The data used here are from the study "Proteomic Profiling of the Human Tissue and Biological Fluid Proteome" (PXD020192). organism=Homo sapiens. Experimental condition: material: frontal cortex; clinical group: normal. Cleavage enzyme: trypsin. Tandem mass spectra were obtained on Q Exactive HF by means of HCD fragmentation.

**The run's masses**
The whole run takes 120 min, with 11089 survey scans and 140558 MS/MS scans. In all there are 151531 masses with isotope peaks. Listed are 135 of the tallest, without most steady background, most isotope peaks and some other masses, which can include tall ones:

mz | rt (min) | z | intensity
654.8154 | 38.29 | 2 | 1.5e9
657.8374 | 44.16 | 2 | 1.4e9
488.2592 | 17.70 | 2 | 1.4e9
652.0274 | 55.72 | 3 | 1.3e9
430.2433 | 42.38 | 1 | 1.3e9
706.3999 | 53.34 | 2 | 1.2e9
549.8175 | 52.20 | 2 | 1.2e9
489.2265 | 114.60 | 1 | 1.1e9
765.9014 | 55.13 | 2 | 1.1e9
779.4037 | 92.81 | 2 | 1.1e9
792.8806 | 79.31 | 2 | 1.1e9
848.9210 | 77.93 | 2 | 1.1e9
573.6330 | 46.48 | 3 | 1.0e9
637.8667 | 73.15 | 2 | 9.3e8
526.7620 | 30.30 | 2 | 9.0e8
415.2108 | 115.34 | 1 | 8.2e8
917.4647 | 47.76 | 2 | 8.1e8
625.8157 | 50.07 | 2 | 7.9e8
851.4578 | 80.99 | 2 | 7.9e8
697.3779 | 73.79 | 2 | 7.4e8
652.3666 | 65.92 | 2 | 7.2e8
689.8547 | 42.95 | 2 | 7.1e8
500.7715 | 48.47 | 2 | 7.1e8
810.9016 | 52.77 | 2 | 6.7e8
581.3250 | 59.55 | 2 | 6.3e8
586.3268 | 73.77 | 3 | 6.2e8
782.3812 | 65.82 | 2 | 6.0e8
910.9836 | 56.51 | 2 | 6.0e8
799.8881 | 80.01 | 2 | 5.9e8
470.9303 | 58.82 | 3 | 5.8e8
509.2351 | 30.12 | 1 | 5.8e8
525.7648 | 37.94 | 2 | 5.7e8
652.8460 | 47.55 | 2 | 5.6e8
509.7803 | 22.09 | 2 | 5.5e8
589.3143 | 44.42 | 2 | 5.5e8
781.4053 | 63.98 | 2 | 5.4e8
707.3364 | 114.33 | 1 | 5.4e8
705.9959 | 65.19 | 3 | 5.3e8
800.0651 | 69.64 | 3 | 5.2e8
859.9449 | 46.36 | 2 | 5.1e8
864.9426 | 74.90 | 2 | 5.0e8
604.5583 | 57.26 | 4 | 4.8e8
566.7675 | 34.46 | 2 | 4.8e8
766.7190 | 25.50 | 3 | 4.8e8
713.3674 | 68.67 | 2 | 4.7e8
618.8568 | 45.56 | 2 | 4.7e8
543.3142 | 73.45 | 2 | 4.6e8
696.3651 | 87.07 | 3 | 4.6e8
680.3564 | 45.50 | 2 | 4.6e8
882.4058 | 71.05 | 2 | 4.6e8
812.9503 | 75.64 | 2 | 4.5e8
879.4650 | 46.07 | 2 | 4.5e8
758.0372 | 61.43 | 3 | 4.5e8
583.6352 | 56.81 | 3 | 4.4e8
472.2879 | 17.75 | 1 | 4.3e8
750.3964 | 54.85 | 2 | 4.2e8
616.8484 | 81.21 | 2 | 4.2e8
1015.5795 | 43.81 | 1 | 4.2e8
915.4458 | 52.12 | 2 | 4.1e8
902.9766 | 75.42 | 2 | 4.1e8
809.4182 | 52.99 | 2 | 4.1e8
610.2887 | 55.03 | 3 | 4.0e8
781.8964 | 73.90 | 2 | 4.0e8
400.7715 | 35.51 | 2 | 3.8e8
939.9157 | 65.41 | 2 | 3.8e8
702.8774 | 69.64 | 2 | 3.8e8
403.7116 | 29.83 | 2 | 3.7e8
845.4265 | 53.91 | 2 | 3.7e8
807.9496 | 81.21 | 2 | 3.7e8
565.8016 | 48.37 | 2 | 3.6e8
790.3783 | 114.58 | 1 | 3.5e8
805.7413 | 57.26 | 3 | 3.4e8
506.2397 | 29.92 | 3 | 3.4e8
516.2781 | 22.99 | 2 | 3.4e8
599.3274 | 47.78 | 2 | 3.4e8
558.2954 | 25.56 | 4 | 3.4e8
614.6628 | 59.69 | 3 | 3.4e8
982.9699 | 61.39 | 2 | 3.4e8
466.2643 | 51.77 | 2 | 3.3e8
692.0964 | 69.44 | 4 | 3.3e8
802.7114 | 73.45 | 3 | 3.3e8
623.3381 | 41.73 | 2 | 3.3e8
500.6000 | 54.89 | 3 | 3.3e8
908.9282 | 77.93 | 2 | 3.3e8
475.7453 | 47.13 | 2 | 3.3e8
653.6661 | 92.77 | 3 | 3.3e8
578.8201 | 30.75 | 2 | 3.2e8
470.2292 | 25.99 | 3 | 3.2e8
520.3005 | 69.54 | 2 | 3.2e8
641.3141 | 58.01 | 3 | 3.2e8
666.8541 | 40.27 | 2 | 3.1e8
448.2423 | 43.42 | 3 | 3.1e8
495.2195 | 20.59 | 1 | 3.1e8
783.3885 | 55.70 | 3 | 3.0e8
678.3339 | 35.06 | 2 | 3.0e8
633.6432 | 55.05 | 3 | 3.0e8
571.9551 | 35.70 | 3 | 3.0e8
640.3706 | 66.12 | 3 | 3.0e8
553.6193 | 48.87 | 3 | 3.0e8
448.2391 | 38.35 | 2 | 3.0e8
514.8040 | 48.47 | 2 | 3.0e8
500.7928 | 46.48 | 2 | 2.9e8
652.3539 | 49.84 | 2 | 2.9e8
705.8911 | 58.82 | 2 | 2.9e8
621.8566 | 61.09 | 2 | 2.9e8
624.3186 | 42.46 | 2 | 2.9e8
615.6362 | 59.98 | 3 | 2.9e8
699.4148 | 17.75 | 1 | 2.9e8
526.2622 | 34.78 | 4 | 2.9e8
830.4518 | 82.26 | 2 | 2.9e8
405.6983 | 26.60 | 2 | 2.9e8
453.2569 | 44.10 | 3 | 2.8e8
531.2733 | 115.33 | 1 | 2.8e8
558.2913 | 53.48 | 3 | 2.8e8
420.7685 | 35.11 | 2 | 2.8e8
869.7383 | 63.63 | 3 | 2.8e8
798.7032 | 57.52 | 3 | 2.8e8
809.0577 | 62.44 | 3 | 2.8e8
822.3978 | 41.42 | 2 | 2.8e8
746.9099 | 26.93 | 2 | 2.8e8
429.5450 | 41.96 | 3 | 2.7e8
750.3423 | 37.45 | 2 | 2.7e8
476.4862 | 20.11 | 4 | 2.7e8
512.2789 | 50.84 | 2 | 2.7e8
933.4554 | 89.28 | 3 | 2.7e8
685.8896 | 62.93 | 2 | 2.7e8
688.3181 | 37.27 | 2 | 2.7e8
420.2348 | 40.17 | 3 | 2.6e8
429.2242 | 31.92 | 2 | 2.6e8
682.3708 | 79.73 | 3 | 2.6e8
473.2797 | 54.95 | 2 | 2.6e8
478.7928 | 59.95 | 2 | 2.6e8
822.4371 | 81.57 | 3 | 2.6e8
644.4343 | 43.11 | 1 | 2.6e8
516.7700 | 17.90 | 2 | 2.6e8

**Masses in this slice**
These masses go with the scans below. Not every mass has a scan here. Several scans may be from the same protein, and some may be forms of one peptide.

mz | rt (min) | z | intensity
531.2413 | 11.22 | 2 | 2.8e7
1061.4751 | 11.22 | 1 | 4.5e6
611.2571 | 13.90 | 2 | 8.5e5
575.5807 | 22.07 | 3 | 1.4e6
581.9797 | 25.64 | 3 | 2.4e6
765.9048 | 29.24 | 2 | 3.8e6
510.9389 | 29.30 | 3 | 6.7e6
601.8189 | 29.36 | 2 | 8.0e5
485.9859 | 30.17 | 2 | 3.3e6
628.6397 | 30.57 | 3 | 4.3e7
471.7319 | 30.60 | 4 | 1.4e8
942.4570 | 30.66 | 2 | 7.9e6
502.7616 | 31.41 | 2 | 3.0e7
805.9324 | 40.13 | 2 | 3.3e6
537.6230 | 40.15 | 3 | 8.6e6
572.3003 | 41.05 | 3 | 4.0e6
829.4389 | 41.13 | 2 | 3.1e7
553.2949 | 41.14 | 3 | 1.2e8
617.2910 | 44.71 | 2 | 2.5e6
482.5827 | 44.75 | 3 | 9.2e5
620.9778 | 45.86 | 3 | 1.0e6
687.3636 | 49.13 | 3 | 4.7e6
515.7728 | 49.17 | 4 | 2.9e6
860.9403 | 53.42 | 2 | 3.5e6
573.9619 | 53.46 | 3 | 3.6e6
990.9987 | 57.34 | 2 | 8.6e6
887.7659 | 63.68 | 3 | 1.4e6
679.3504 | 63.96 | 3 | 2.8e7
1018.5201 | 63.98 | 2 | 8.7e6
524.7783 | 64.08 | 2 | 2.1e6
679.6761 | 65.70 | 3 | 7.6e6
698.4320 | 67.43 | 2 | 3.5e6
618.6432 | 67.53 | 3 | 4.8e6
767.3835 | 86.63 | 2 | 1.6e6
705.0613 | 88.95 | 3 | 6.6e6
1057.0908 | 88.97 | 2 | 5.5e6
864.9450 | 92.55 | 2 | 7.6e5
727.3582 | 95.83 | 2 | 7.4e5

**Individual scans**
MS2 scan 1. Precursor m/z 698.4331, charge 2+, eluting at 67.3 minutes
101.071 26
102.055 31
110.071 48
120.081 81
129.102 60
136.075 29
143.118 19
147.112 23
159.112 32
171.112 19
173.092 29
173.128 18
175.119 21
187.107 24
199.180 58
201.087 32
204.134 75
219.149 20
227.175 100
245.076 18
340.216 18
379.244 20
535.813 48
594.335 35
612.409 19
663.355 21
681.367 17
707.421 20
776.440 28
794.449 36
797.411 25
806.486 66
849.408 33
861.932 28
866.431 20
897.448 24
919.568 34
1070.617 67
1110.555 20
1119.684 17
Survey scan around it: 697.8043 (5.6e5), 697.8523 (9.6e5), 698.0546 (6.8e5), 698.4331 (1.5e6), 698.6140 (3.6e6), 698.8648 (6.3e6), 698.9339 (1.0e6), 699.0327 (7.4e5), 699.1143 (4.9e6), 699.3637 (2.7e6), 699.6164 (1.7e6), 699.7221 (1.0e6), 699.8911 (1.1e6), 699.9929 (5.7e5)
Ranked matches:
1. LIVPNSTAGLIIGK (prob. 60%)
2. IIVPNSTAGLIIGK (prob. 30%)
From: RNA-binding protein Nova-2 (NOVA2, Q9UNW9) (or a close relative)
Peak assignments, assuming the first:
- y1, 147.112
- y2, 204.134
- y11, 1070.617
- y11²⁺, 535.813
- b2, 227.175
- y1-H2O, 129.102
- y2-NH3, 187.107
- a2, 199.180

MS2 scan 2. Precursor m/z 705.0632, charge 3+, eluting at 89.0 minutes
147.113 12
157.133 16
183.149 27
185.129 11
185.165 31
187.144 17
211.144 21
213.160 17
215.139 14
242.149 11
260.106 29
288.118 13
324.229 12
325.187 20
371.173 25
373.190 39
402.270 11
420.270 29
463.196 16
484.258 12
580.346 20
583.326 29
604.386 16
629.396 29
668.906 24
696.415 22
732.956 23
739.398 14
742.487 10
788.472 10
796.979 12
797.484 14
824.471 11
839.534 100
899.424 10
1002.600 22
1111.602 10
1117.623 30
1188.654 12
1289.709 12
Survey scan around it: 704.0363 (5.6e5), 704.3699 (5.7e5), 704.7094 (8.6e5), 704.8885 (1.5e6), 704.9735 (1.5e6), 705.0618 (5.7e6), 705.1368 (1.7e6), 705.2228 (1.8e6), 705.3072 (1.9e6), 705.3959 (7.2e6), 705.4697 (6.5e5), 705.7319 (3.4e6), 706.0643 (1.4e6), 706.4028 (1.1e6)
Ranked matches:
1. VLC(cam)PIIQTADYPINLAAIK (prob. 99%)
From: CLIP-associating protein 2 (CLASP2, O75122) (or a close relative)
Peak assignments:
- y1, 147.113
- y4, 402.270
- y6, 629.396
- y7, 742.487
- y8, 839.534
- y8²⁺, 420.270
- y9, 1002.600
- y10, 1117.623
- y11, 1188.654
- y12, 1289.709
- b2, 213.160
- b3, 373.190
- b5, 583.326
- b6, 696.415
- b7, 824.471
- a2, 185.165
- int. LA-CO, 157.133
- int. PI-CO, 183.149
- int. LA, 185.129
- int. PI, 211.144
- int. IQ, 242.149
- int. TAD, 288.118
- int. PII, 324.229
- int. PIN, 325.187
- int. LC(cam)P, 371.173
- int. LC(cam)PI, 484.258
- int. PINLAA, 580.346

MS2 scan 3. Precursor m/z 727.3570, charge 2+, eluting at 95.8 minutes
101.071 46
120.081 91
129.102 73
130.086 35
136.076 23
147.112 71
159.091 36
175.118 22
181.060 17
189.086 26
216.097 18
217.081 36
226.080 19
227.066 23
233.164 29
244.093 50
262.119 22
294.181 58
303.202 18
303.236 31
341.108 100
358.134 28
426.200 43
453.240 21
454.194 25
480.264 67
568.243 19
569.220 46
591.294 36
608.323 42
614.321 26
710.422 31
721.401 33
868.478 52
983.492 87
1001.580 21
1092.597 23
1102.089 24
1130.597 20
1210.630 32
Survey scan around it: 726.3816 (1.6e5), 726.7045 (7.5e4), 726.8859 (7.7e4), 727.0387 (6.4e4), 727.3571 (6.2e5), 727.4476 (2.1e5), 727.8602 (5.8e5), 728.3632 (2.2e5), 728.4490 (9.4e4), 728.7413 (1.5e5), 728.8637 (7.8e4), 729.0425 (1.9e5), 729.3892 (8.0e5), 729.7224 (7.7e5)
Ranked matches:
1. QDNLDFIQWFK (prob. 99%)
From: Microtubule-associated protein RP/EB family member 2 (MAPRE2, Q15555)
Peak assignments:
- y1, 147.112
- y2, 294.181
- y3, 480.264
- y4, 608.323
- y5, 721.401
- y6, 868.478
- y7, 983.492
- y9, 1210.630
- b2, 244.093
- b3, 358.134
- y1-H2O, 129.102
- y1-NH3, 130.086
- y4-NH3, 591.294
- b2-H2O, 226.080
- b2-NH3, 227.066
- b3-NH3, 341.108
- b4-NH3, 454.194
- b5-H2O, 568.243
- b5-NH3, 569.220
- a1, 101.071
- a2, 216.097
- imm. F, 120.081
- imm. W, 159.091

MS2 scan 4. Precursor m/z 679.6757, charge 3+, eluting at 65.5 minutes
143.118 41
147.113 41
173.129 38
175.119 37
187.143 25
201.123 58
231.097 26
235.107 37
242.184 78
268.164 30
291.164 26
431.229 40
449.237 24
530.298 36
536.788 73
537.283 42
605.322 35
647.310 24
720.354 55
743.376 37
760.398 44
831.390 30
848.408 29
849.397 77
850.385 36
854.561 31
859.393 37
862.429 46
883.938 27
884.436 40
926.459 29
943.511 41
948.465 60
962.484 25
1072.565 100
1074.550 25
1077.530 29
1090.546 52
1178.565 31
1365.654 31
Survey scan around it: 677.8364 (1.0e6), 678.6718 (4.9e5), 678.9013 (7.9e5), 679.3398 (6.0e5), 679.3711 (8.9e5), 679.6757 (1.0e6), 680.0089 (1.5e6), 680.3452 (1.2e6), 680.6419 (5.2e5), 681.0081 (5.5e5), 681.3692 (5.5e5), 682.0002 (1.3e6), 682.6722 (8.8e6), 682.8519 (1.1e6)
Ranked matches:
1. QKGADFLVTEVEN(deam)GGSLGSK (prob. 75%)
From: Pyruvate kinase PKM (PKM, P14618), if the peptide is right
Peak assignments:
- y1, 147.113
- y3, 291.164
- y7, 605.322
- y8, 720.354
- y9, 849.397
- y10, 948.465
- y12, 1178.565
- y17²⁺, 862.429
- b6, 647.310
- b7, 760.398
- y6-H2O, 530.298
- y9-H2O, 831.390
- b7-NH3, 743.376

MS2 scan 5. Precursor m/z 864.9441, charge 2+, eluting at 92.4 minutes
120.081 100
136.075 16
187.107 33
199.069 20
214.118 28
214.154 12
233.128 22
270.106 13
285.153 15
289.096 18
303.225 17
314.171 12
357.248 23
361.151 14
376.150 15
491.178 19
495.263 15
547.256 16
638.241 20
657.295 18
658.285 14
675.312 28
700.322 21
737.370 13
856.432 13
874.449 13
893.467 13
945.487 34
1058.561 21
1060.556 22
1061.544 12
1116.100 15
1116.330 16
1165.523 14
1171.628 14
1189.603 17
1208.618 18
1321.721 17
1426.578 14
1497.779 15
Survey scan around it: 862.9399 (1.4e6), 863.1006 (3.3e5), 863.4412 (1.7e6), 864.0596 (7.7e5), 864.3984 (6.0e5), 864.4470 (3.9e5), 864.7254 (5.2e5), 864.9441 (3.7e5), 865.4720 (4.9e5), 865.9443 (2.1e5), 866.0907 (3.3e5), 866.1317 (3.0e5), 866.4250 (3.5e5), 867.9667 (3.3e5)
Ranked matches:
1. C(cam)AGPTALLAHEIGFGSK (prob. 99%)
From: Parkinson disease protein 7 (PARK7, Q99497)
Peak assignments:
- y5, 495.263
- y7, 737.370
- y8, 874.449
- y9, 945.487
- y10, 1058.561
- y11, 1171.628
- y15, 1497.779
- b3, 289.096
- parent-NH3²⁺, 856.432
- imm. F, 120.081

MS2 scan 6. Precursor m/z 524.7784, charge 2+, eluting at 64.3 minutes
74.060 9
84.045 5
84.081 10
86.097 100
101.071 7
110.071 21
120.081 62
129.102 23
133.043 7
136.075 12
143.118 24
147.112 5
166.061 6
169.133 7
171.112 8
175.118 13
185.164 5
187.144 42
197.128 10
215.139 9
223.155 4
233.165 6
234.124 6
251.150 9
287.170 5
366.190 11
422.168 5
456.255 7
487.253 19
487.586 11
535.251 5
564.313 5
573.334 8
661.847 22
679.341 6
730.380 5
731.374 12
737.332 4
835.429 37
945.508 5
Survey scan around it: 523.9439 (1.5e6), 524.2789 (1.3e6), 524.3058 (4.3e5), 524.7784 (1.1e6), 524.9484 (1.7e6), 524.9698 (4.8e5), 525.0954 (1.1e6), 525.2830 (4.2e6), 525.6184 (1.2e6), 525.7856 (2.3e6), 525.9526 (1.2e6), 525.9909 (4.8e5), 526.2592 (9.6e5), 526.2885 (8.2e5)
Ranked matches:
1. GIFPVLC(cam)KD (prob. 55%)
From: Pyruvate kinase PKM (PKM, P14618), if the peptide is right
Peak assignments:
- y3, 422.168
- y4, 535.251
- y6, 731.374
- y6²⁺, 366.190
- b2, 171.112
- a2, 143.118
- int. PV-CO, 169.133
- int. PV, 197.128
- imm. K-NH3, 84.081
- imm. L/I, 86.097
- imm. F, 120.081
- imm. C(cam), 133.043

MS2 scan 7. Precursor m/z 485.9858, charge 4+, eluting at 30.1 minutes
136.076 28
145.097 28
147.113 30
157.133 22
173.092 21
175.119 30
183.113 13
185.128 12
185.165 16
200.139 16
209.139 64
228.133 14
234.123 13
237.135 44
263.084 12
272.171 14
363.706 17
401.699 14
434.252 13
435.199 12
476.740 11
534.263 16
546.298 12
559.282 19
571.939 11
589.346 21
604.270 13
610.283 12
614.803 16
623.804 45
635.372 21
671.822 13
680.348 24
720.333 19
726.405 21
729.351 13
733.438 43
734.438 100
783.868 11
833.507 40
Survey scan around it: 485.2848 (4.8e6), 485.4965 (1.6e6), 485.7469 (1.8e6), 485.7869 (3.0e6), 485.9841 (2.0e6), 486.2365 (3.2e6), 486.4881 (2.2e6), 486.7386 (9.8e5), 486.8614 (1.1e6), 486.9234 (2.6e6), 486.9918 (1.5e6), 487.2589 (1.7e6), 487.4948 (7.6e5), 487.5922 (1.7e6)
Ranked matches: unidentified

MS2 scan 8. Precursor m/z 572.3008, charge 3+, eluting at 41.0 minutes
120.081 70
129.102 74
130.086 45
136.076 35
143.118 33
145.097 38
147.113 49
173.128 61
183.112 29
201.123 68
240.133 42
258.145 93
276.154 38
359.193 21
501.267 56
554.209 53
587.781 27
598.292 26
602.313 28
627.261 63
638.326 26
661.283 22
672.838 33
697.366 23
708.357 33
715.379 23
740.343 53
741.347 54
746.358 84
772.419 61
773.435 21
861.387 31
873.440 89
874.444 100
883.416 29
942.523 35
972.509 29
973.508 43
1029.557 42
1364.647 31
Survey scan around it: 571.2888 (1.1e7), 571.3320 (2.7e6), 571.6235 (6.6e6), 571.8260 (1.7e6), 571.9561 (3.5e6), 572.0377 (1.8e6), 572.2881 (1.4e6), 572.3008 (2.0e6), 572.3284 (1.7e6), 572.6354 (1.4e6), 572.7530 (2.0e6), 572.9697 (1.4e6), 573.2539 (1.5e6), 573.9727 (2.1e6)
Ranked matches:
1. VTVAGLAGK(cam)DPVQC(cam)SR (prob. 35%)
From: Parkinson disease protein 7 (PARK7, Q99497), if the peptide is right
Peak assignments:
- y6, 746.358
- y7, 861.387
- y10²⁺, 587.781
- y12²⁺, 672.838
- y13²⁺, 708.357
- b2, 201.123
- b2-H2O, 183.112
- a2, 173.128

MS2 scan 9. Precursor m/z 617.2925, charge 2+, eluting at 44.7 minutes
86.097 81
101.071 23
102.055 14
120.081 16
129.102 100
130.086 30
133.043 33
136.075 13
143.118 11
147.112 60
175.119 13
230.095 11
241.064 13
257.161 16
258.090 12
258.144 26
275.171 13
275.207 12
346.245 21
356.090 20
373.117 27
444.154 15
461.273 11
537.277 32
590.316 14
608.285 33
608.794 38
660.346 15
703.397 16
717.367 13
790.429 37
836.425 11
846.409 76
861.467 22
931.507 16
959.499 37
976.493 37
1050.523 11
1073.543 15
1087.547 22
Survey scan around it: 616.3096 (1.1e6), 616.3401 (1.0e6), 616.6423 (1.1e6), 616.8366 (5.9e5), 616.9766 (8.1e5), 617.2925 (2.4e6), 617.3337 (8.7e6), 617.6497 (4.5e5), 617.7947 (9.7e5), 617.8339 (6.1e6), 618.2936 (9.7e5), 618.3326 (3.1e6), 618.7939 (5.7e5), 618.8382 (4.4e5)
Ranked matches:
1. C(cam)PDASLEDAKK (prob. 99%)
From: Parkinson disease protein 7 (PARK7, Q99497)
Peak assignments:
- y1, 147.112
- y2, 275.207
- y3, 346.245
- y4, 461.273
- y5, 590.316
- y6, 703.397
- y7, 790.429
- y8, 861.467
- y9, 976.493
- y10, 1073.543
- y10²⁺, 537.277
- b2, 258.090
- b3, 373.117
- b4, 444.154
- y1-H2O, 129.102
- y1-NH3, 130.086
- a1, 133.043
- a2, 230.095
- parent-H2O²⁺, 608.285
- imm. L/I, 86.097
- imm. E, 102.055

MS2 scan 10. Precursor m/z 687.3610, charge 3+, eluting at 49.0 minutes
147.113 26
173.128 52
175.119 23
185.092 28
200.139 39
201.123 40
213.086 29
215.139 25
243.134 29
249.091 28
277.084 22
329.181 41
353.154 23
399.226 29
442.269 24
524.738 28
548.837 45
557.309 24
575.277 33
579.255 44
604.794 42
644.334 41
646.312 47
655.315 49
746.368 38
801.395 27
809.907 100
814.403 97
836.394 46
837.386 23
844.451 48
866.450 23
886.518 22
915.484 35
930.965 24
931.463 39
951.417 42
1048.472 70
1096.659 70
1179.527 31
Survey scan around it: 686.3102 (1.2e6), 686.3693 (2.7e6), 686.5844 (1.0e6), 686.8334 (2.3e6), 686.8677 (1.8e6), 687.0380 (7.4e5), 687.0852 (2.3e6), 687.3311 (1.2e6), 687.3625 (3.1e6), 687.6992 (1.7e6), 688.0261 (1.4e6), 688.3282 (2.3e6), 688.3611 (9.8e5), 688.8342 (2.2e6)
Ranked matches:
1. AKELPTLKDNDFINEGQK (prob. 90%)
From: Phosphatidylinositol 5-phosphate 4-kinase type-2 alpha (PIP4K2A, P48426)
Peak assignments:
- y1, 147.113
- y5, 575.277
- y10, 1179.527
- y14²⁺, 809.907
- y15²⁺, 866.450
- y16²⁺, 930.965
- b2, 200.139
- b3, 329.181
- b4, 442.269
- y14-NH3²⁺, 801.395
- y16²⁺ isotope, 931.463
Likely interfering peptide: TNHIGHTGYLNTVTVSPDGSLC(cam)ASGGK (4+), giving b3 353.154, y6 579.255, y9 836.394, y10 951.417, y11 1048.472

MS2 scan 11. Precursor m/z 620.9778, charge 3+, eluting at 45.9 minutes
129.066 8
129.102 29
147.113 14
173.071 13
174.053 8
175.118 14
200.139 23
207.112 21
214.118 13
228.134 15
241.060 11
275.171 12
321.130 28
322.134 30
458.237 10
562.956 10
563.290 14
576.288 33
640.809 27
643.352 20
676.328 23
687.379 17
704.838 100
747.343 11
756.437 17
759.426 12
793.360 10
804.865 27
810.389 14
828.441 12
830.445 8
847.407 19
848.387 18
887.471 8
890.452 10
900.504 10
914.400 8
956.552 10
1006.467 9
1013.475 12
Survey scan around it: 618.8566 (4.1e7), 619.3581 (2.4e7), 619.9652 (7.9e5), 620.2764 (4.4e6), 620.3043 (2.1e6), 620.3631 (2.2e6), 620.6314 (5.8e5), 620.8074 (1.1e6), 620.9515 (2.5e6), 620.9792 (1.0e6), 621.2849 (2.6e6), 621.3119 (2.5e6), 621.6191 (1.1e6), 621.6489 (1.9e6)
Ranked matches:
1. SSPLDNKLNVEDVDSTK (prob. 60%)
From: Secretogranin-3 (SCG3, Q8WXD2), if the peptide is right
Peak assignments:
- y1, 147.113
- y7, 793.360
- y9, 1006.467
- y15³⁺, 562.956
- y1-H2O, 129.102
- y15³⁺ isotope, 563.290

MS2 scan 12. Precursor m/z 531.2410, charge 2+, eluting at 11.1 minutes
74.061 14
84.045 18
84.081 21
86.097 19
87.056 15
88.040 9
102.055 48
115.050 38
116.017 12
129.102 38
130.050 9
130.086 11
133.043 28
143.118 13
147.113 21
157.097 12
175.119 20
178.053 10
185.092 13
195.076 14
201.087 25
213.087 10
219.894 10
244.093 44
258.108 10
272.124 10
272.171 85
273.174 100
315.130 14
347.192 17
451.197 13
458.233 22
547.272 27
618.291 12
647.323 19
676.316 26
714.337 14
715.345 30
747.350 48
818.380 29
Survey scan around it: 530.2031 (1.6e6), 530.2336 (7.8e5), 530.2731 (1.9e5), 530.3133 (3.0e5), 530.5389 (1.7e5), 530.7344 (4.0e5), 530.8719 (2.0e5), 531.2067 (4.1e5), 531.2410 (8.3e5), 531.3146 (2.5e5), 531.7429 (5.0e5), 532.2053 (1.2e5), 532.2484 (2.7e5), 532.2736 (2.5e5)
Ranked matches:
1. GGEAAEAEAEK (prob. 99%)
From: Metallothionein-3 (MT3, P25713)
Peak assignments:
- y1, 147.113
- y3, 347.192
- y5, 547.272
- y6, 676.316
- y7, 747.350
- b2, 115.050
- b3, 244.093
- b4, 315.130
- y1-H2O, 129.102
- y1-NH3, 130.086
- a2, 87.056
- int. GEA, 258.108
- int. EAA, 272.124
- imm. E-H2O, 84.045
- imm. K-NH3, 84.081
- imm. E, 102.055

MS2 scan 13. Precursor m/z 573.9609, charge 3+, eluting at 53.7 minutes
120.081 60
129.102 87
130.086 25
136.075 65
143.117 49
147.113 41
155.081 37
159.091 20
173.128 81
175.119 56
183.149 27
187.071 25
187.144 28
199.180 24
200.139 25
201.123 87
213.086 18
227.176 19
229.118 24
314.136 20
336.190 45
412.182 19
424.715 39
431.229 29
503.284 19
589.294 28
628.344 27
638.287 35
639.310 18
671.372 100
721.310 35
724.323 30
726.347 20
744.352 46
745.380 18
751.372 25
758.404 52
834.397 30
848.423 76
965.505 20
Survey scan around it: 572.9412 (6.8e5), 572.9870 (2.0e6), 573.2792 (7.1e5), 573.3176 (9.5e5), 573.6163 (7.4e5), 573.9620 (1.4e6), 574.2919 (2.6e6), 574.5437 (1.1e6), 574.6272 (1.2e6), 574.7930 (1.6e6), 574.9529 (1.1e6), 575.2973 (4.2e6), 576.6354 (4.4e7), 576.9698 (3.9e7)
Ranked matches:
1. LSETVDKLLSESNER (prob. 90%)
From: Liprin-alpha-3 (PPFIA3, O75145)
Peak assignments:
- y1, 175.119
- y6, 721.310
- y7, 834.397
- b2, 201.123
- y13-H2O²⁺, 751.372
- a2, 173.128

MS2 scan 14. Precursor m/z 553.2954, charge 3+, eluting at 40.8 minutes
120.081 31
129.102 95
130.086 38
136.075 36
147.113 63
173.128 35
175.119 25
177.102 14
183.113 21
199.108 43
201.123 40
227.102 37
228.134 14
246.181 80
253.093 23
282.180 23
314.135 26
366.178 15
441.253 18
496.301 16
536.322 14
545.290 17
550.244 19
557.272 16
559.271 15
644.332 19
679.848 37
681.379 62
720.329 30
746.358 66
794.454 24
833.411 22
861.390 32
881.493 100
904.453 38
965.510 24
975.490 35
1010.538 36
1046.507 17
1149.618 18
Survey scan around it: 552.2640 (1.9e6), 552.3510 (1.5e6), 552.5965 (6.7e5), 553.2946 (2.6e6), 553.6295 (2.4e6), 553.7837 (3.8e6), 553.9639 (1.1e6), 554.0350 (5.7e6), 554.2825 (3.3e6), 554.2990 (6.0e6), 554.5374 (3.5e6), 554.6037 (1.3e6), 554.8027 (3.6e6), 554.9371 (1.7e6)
Ranked matches:
1. VTVAGLAGKDPVQC(cam)SR (prob. 99%)
From: Parkinson disease protein 7 (PARK7, Q99497)
Peak assignments:
- y1, 175.119
- y4, 550.244
- y6, 746.358
- y7, 861.390
- y9, 1046.507
- y10²⁺, 559.271
- y12²⁺, 644.332
- y13²⁺, 679.848
- b2, 201.123
- b2-H2O, 183.113
- b3-H2O, 282.180
- a2, 173.128
- int. VAG, 228.134

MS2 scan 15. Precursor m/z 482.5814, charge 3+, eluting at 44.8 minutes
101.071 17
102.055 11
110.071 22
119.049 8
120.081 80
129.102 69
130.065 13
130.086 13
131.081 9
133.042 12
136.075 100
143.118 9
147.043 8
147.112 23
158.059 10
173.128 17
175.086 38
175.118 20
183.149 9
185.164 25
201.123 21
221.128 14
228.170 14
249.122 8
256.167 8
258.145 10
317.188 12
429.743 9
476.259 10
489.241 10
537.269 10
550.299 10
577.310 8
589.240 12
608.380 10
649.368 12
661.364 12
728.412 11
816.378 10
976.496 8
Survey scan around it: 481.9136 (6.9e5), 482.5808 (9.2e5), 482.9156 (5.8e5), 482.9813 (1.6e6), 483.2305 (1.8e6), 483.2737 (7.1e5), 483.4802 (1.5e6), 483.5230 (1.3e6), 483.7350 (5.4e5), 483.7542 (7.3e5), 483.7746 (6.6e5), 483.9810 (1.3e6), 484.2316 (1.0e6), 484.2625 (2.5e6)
Compared with scan 9, the neutral mass is about 212.15 Da heavier. The peaks in common include scan 9's y1, y9 and y10²⁺.
Ranked matches:
1. VIC(cam)PDASLEDAKK (prob. 75%)
From: Parkinson disease protein 7 (PARK7, Q99497), if the peptide is right
Peak assignments:
- y1, 147.112
- y9, 976.496
- y10²⁺, 537.269
- y1-H2O, 129.102
- y1-NH3, 130.086
- a2, 185.164
- imm. E, 102.055
- imm. C(cam), 133.042

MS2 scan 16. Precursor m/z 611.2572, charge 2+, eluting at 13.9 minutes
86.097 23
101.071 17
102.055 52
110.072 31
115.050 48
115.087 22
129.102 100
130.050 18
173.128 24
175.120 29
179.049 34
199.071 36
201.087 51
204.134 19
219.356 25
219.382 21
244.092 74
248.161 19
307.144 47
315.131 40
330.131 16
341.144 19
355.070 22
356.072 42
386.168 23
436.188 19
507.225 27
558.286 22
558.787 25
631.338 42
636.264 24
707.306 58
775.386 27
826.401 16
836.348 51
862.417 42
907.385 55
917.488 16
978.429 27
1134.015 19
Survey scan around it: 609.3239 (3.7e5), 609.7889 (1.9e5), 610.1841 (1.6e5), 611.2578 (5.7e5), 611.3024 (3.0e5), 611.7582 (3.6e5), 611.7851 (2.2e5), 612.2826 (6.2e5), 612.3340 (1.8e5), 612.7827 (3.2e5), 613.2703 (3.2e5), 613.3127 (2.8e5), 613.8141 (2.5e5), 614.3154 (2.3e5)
Relative to scan 12, this peptide measures about 160.03 Da heavier. The peaks in common include that scan's b2, b3 and b4. Shifted by that mass: scan 12's y1 to 307.144 (y2 here), y3 to 507.225 (y4 here), y5 to 707.306 (y6 here), y6 to 836.348 (y7 here), y7 to 907.385 (y8 here).
Ranked matches:
1. GGEAAEAEAEKC(cam) (prob. 99%)
From: Metallothionein-3 (MT3, P25713)
Peak assignments:
- y1, 179.049
- y2, 307.144
- y3, 436.188
- y4, 507.225
- y5, 636.264
- y6, 707.306
- y7, 836.348
- y8, 907.385
- y9, 978.429
- b2, 115.050
- b3, 244.092
- b4, 315.131
- b5, 386.168
- int. EAE, 330.131
- imm. E, 102.055

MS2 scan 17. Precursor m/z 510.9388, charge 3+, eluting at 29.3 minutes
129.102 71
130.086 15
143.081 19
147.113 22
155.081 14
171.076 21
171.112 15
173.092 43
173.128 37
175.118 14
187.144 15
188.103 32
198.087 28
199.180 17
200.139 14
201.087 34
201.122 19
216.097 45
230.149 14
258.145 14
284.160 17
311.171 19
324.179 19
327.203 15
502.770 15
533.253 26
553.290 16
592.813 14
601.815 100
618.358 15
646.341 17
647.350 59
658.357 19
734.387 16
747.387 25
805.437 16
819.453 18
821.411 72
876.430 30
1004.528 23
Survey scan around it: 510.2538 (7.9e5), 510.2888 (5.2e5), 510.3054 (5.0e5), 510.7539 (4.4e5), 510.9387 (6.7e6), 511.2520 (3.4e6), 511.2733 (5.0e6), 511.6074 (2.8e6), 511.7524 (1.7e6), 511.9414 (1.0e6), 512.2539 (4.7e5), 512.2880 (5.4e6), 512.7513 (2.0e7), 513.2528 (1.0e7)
Ranked matches:
1. NTLPTKETIEQEK (prob. 99%)
From: Thymosin beta-10 (TMSB10, P63313)
Peak assignments:
- y1, 147.113
- y4, 533.253
- y5, 646.341
- y6, 747.387
- y7, 876.430
- y8, 1004.528
- y8²⁺, 502.770
- y9²⁺, 553.290
- y10²⁺, 601.815
- y11²⁺, 658.357
- b2, 216.097
- y1-H2O, 129.102
- y1-NH3, 130.086
- y2-H2O, 258.145
- y10-H2O²⁺, 592.813
- b2-H2O, 198.087
- b3-H2O, 311.171
- a2, 188.103
- int. TK, 230.149
- int. PTK, 327.203

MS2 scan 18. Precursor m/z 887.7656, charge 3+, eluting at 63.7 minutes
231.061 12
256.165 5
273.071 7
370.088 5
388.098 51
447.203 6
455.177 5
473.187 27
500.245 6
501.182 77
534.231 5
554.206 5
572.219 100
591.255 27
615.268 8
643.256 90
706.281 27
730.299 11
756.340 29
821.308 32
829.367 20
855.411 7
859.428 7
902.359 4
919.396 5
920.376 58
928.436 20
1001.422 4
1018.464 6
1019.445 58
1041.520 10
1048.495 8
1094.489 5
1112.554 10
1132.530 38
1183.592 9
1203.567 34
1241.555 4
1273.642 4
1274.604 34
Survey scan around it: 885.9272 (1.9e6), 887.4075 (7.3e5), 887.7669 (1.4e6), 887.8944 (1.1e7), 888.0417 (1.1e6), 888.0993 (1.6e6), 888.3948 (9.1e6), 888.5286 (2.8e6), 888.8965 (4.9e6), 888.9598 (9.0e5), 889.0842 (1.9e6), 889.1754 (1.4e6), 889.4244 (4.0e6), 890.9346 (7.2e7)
Ranked matches:
1. FQDDPDGLHQLDGTPLTAEDIVHK (prob. 60%)
From: Secretogranin-3 (SCG3, Q8WXD2), if the peptide is right
Peak assignments: none

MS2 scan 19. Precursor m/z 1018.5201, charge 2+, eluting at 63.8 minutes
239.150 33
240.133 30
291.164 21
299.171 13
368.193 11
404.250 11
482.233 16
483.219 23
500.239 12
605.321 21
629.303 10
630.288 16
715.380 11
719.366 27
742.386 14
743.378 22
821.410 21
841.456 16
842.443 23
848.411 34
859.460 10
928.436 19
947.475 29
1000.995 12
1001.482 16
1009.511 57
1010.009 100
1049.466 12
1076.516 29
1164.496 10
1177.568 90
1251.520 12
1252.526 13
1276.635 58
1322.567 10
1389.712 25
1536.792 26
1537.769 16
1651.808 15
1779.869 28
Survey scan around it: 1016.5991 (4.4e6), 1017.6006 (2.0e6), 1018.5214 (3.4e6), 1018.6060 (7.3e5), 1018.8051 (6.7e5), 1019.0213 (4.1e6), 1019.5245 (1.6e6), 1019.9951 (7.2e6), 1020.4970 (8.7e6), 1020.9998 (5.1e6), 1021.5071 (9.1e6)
Ranked matches:
1. QKGADFLVTEVENGGSLGSK (prob. 99%)
From: Pyruvate kinase PKM (PKM, P14618)
Peak assignments:
- y3, 291.164
- y4, 404.250
- y7, 605.321
- y8, 719.366
- y9, 848.411
- y10, 947.475
- y11, 1076.516
- y12, 1177.568
- y13, 1276.635
- y14, 1389.712
- y15, 1536.792
- y16, 1651.808
- y18, 1779.869
- b5, 500.239
- b8, 859.460
- b2-H2O, 239.150
- b2-NH3, 240.133
- b4-NH3, 368.193
- b5-H2O, 482.233
- b5-NH3, 483.219
- b6-H2O, 629.303
- b6-NH3, 630.288
- b7-H2O, 742.386
- b7-NH3, 743.378
- b8-H2O, 841.456
- b8-NH3, 842.443
- parent-H2O²⁺, 1009.511
- parent-NH3²⁺, 1010.009
Likely interfering peptide: KYSDVEVPASVTGYSFASDGDSGTC(cam)SPLR (3+), giving y10 1049.466, y11 1164.496, y12 1251.520, y13 1322.567

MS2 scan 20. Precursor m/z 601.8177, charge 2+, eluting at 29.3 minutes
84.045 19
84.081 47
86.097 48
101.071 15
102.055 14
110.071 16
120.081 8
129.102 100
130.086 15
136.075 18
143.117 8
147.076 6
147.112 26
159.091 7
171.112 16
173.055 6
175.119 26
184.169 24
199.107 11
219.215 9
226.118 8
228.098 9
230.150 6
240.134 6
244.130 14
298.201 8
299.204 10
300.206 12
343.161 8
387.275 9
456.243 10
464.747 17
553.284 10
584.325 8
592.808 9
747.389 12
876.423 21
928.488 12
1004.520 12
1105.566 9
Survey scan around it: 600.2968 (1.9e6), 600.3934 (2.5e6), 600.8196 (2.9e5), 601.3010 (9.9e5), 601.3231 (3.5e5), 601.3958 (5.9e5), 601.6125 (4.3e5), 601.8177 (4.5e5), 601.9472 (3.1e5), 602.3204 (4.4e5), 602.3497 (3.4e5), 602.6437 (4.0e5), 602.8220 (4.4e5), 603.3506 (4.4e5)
Compared with scan 17, this peptide measures about 328.17 Da lighter. Recurring here: scan 17's y1, y6, y7, y8 and y9²⁺.
Ranked matches:
1. PTKETIEQEK (prob. 99%)
From: Thymosin beta-10 (TMSB10, P63313)
Peak assignments:
- y1, 147.112
- y6, 747.389
- y7, 876.423
- y8, 1004.520
- y9, 1105.566
- y9²⁺, 553.284
- b2, 199.107
- b4, 456.243
- y1-H2O, 129.102
- y1-NH3, 130.086
- a2, 171.112
- a3, 299.204
- parent-H2O²⁺, 592.808
- imm. E-H2O, 84.045
- imm. K-NH3, 84.081
- imm. L/I, 86.097
- imm. Q, 101.071
- imm. E, 102.055

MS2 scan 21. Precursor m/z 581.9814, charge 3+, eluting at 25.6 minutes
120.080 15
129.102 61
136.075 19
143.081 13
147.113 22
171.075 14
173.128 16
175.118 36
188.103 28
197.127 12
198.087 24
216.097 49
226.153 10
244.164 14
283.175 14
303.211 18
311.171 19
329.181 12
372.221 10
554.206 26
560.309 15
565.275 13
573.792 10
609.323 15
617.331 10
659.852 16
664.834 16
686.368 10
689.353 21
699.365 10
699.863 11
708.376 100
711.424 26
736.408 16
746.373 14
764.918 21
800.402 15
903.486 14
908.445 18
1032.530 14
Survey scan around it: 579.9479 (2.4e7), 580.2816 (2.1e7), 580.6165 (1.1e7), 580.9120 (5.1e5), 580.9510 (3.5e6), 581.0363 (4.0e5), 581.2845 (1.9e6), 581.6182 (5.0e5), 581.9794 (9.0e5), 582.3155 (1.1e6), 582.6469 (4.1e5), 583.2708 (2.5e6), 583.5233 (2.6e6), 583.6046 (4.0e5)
Relative to scan 17, this peptide measures about 213.13 Da heavier. The peaks in common include scan 17's b2. Shifted by that mass, divided by the ion's charge: scan 17's y8²⁺ to 609.323 (y9²⁺ here), y9²⁺ to 659.852 (y10²⁺ here), y10²⁺ to 708.376 (y11²⁺ here), y11²⁺ to 764.918 (y12²⁺ here).
Ranked matches:
1. NTLPTK(cam)ETIEQEKR (prob. 75%)
From: Thymosin beta-10 (TMSB10, P63313), if the peptide is right
Peak assignments:
- y1, 175.118
- y2, 303.211
- y4, 560.309
- y5, 689.353
- y7, 903.486
- y8, 1032.530
- y9²⁺, 609.323
- y10²⁺, 659.852
- y11²⁺, 708.376
- y12²⁺, 764.918
- b2, 216.097
- b3, 329.181
- y11-H2O²⁺, 699.365
- y11-NH3²⁺, 699.863
- b2-H2O, 198.087
- b3-H2O, 311.171
- a2, 188.103

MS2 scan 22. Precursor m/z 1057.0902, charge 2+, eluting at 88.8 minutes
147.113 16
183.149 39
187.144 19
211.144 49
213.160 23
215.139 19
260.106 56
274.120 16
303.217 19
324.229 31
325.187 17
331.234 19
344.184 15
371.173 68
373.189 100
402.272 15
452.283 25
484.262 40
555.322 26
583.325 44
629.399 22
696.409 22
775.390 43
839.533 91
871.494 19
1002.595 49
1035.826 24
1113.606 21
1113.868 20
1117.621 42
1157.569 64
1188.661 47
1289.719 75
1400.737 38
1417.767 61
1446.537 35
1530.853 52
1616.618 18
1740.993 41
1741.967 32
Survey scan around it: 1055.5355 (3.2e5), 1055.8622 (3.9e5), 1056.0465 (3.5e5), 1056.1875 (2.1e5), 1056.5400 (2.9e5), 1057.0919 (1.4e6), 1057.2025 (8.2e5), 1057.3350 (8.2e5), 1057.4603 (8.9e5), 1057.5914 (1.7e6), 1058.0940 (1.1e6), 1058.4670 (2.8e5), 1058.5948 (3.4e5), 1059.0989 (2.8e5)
The same neutral mass as scan 2, in a different charge state and at about the same time. The peaks in common include that scan's y1, y4, y6, y8, y9, y10, y11 and y12.
Ranked matches:
1. VLC(cam)PIIQTADYPINLAAIK (prob. 99%)
From: CLIP-associating protein 2 (CLASP2, O75122) (or a close relative)
Peak assignments:
- y1, 147.113
- y3, 331.234
- y4, 402.272
- y6, 629.399
- y8, 839.533
- y9, 1002.595
- y10, 1117.621
- y11, 1188.661
- y12, 1289.719
- y13, 1417.767
- y14, 1530.853
- y16, 1740.993
- b2, 213.160
- b3, 373.189
- b5, 583.325
- b6, 696.409
- y13-NH3, 1400.737
- int. PI-CO, 183.149
- int. PI, 211.144
- int. LC(cam), 274.120
- int. PII, 324.229
- int. PIN, 325.187
- int. LC(cam)P, 371.173
- int. PIIQ, 452.283
- int. LC(cam)PI, 484.262

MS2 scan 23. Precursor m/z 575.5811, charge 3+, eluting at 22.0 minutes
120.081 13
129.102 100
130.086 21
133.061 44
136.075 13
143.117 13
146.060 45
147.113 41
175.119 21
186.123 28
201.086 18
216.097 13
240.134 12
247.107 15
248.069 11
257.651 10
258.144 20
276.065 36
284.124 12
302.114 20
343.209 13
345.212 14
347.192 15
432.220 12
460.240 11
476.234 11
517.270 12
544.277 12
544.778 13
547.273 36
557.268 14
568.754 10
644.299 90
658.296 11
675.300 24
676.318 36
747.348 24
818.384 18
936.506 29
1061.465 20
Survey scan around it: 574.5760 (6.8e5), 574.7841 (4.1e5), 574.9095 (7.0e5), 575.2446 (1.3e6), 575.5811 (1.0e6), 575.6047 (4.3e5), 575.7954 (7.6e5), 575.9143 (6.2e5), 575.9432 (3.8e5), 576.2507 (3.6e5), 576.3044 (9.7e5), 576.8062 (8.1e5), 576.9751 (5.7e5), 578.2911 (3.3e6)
Ranked matches:
1. DC(cam)VC(cam)KGGEAAEAEAEK via the M+1 peak (prob. 99%)
From: Metallothionein-3 (MT3, P25713)
Peak assignments:
- y1, 147.113
- y3, 347.192
- y4, 476.234
- y5, 547.273
- y6, 676.318
- y7, 747.348
- y8, 818.384
- y11, 1061.465
- y13²⁺, 675.300
- b2, 276.065
- y1-H2O, 129.102
- y1-NH3, 130.086
- y2-H2O, 258.144
- y6-H2O, 658.296
- a2, 248.069

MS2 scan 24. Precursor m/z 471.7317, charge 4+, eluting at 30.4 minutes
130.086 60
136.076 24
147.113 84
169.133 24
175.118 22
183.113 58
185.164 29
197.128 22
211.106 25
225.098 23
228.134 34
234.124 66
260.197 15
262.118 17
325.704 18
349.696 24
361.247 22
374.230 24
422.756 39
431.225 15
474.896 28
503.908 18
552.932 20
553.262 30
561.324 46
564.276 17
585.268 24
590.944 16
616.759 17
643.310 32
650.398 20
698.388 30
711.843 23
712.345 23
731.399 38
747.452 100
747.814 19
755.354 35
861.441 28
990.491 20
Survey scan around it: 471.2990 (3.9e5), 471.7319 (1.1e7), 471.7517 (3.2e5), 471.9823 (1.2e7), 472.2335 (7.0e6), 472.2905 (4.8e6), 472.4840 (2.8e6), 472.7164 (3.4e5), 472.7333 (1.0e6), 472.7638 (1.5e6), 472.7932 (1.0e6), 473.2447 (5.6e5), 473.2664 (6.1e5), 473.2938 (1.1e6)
Ranked matches:
1. LNFSHGTHEYHAETIK (prob. 99%)
From: Pyruvate kinase PKM (PKM, P14618)
Peak assignments:
- y1, 147.113
- y2, 260.197
- y3, 361.247
- y5, 561.324
- y6, 698.388
- y6²⁺, 349.696
- y7, 861.441
- y7²⁺, 431.225
- y8, 990.491
- y9²⁺, 564.276
- y11²⁺, 643.310
- y12²⁺, 711.843
- y12³⁺, 474.896
- y13²⁺, 755.354
- y13³⁺, 503.908
- y14³⁺, 552.932
- y15³⁺, 590.944
- b2, 228.134
- y1-NH3, 130.086
- b2-NH3, 211.106
- int. SH, 225.098
- int. NF-CO, 234.124
- int. NF, 262.118
- imm. Y, 136.076
- y14³⁺ isotope, 553.262
- y12²⁺ isotope, 712.345

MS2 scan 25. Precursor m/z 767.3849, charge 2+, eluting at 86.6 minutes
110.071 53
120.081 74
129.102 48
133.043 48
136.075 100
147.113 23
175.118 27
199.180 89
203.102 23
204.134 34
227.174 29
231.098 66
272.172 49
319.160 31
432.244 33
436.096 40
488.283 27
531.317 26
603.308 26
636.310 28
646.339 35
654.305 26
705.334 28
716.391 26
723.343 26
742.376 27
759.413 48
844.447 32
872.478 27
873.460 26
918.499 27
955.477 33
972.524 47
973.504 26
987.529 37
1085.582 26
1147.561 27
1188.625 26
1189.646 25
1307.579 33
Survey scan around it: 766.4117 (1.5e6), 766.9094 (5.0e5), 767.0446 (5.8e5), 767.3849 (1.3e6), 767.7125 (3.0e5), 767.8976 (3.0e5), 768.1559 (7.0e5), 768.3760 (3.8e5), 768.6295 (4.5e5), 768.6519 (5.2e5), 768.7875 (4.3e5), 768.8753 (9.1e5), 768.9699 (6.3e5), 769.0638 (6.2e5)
Ranked matches:
1. LIC(cam)C(cam)DILDVLD(cam)K (prob. 70%)
From: 14-3-3 protein epsilon (YWHAE, P62258), if the peptide is right
Peak assignments:
- y1, 147.113
- y2, 319.160
- y3, 432.244
- y4, 531.317
- y5, 646.339
- y6, 759.413
- y8, 987.529
- y9, 1147.561
- y10, 1307.579
- y10²⁺, 654.305
- b2, 227.174
- y1-H2O, 129.102
- a2, 199.180
- int. C(cam)C(cam)D, 436.096
- imm. C(cam), 133.043

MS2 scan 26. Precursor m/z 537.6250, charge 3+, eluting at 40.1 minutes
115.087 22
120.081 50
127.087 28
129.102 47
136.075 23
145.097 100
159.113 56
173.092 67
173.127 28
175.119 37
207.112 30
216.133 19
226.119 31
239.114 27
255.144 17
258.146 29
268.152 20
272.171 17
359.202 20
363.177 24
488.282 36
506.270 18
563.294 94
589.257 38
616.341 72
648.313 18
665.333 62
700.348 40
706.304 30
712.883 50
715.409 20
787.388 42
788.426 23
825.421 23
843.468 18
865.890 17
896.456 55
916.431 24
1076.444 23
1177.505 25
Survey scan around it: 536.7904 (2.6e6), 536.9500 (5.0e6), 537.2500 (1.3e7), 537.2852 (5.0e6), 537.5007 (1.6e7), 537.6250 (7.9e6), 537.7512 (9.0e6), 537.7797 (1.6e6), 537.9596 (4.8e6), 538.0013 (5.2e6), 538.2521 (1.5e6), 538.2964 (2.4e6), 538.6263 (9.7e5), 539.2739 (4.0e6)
Ranked matches:
1. SVPRGEAAGAVQELAR (prob. 90%)
From: ProSAAS (PCSK1N, Q9UHG2)
Peak assignments:
- y1, 175.119
- y4, 488.282
- y5, 616.341
- y6, 715.409
- y8, 843.468
- y14²⁺, 712.883
- b9, 825.421
- b10, 896.456
- a2, 159.113
Likely interfering peptide: ATPEHTVSFTC(cam)ESHGFSPR (4+), giving b2 173.092, y2 272.171, y3 359.202, y4 506.270, y5 563.294, y6 700.348, y7 787.388, y8 916.431, y10 1177.505

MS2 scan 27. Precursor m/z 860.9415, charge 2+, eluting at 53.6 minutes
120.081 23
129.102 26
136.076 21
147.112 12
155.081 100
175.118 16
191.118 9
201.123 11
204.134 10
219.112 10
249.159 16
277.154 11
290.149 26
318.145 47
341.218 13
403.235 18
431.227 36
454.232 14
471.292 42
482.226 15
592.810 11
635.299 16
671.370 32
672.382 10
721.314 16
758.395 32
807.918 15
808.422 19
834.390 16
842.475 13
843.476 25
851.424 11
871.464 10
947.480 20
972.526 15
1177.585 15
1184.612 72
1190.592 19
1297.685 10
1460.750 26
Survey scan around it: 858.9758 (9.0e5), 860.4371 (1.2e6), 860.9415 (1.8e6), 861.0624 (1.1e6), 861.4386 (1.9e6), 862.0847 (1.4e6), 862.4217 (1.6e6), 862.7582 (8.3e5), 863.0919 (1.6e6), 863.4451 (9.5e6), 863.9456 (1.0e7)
Ranked matches:
1. LSETVDKLLSESNER via the M+1 peak (prob. 90%)
From: Liprin-alpha-3 (PPFIA3, O75145)
Peak assignments:
- y1, 175.118
- y6, 721.314
- y7, 834.390
- y8, 947.480
- y10, 1190.592
- b2, 201.123
- parent-H2O²⁺, 851.424

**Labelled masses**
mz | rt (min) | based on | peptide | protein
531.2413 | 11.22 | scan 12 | GGEAAEAEAEK | MT3
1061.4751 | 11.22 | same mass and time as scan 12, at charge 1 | GGEAAEAEAEK | MT3
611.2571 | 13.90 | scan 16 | GGEAAEAEAEKC(cam) | MT3
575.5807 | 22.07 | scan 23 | DC(cam)VC(cam)KGGEAAEAEAEK via the M+1 peak | MT3
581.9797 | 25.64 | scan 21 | NTLPTK(cam)ETIEQEKR (uncertain) | TMSB10, if the peptide is right
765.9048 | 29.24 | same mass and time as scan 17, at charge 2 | NTLPTKETIEQEK | TMSB10
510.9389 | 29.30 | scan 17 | NTLPTKETIEQEK | TMSB10
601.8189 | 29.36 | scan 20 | PTKETIEQEK | TMSB10
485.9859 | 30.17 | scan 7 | not assigned | -
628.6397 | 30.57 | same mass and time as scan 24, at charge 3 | LNFSHGTHEYHAETIK | PKM
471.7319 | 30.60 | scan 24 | LNFSHGTHEYHAETIK | PKM
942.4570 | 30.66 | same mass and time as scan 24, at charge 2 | LNFSHGTHEYHAETIK | PKM
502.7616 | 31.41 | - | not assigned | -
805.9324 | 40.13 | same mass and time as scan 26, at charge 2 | SVPRGEAAGAVQELAR | PCSK1N
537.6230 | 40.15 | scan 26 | SVPRGEAAGAVQELAR | PCSK1N
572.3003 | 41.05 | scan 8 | VTVAGLAGK(cam)DPVQC(cam)SR (only a guess) | PARK7, if the peptide is right
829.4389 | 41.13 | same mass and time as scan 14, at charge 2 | VTVAGLAGKDPVQC(cam)SR | PARK7
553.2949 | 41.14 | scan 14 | VTVAGLAGKDPVQC(cam)SR | PARK7
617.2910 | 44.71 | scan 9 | C(cam)PDASLEDAKK | PARK7
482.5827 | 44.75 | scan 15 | VIC(cam)PDASLEDAKK (uncertain) | PARK7, if the peptide is right
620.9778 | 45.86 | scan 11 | SSPLDNKLNVEDVDSTK (uncertain) | SCG3, if the peptide is right
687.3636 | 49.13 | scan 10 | AKELPTLKDNDFINEGQK | PIP4K2A
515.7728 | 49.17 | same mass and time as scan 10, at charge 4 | AKELPTLKDNDFINEGQK | PIP4K2A
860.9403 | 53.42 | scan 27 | LSETVDKLLSESNER via the M+1 peak | PPFIA3
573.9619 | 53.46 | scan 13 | LSETVDKLLSESNER | PPFIA3
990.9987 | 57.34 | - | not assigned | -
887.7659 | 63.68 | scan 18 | FQDDPDGLHQLDGTPLTAEDIVHK (uncertain) | SCG3, if the peptide is right
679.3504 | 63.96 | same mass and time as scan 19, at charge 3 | QKGADFLVTEVENGGSLGSK | PKM
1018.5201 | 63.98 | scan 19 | QKGADFLVTEVENGGSLGSK | PKM
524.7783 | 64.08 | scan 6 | GIFPVLC(cam)KD (uncertain) | PKM, if the peptide is right
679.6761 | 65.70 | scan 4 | QKGADFLVTEVEN(deam)GGSLGSK (uncertain) | PKM, if the peptide is right
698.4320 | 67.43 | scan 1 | LIVPNSTAGLIIGK (I or L uncertain) | NOVA2 (or a close relative)
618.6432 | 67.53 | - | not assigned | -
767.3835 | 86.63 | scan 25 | LIC(cam)C(cam)DILDVLD(cam)K (uncertain) | YWHAE, if the peptide is right
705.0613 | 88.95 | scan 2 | VLC(cam)PIIQTADYPINLAAIK | CLASP2 (or a close relative)
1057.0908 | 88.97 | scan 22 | VLC(cam)PIIQTADYPINLAAIK | CLASP2 (or a close relative)
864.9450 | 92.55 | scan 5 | C(cam)AGPTALLAHEIGFGSK | PARK7
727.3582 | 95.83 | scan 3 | QDNLDFIQWFK | MAPRE2

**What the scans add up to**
- Scans 5, 9 and 14: 3 peptides of Parkinson disease protein 7 (PARK7, Q99497). These scans cover residues 33-48, 53-63 and 106-122 of its 189 residues. Scans 8 and 15 may belong here too.
- Scans 12, 16 and 23: 3 peptides of Metallothionein-3 (MT3, P25713). These scans cover residues 48-64 of its 68 residues.
- Scans 17 and 20: 2 peptides of Thymosin beta-10 (TMSB10, P63313). These scans cover residues 27-39 of its 44 residues. Scan 21 may belong here too.
- Scans 19 and 24: 2 peptides of Pyruvate kinase PKM (PKM, P14618). These scans cover residues 74-89 and 187-206 of its 531 residues. Scans 4 and 6 may belong here too.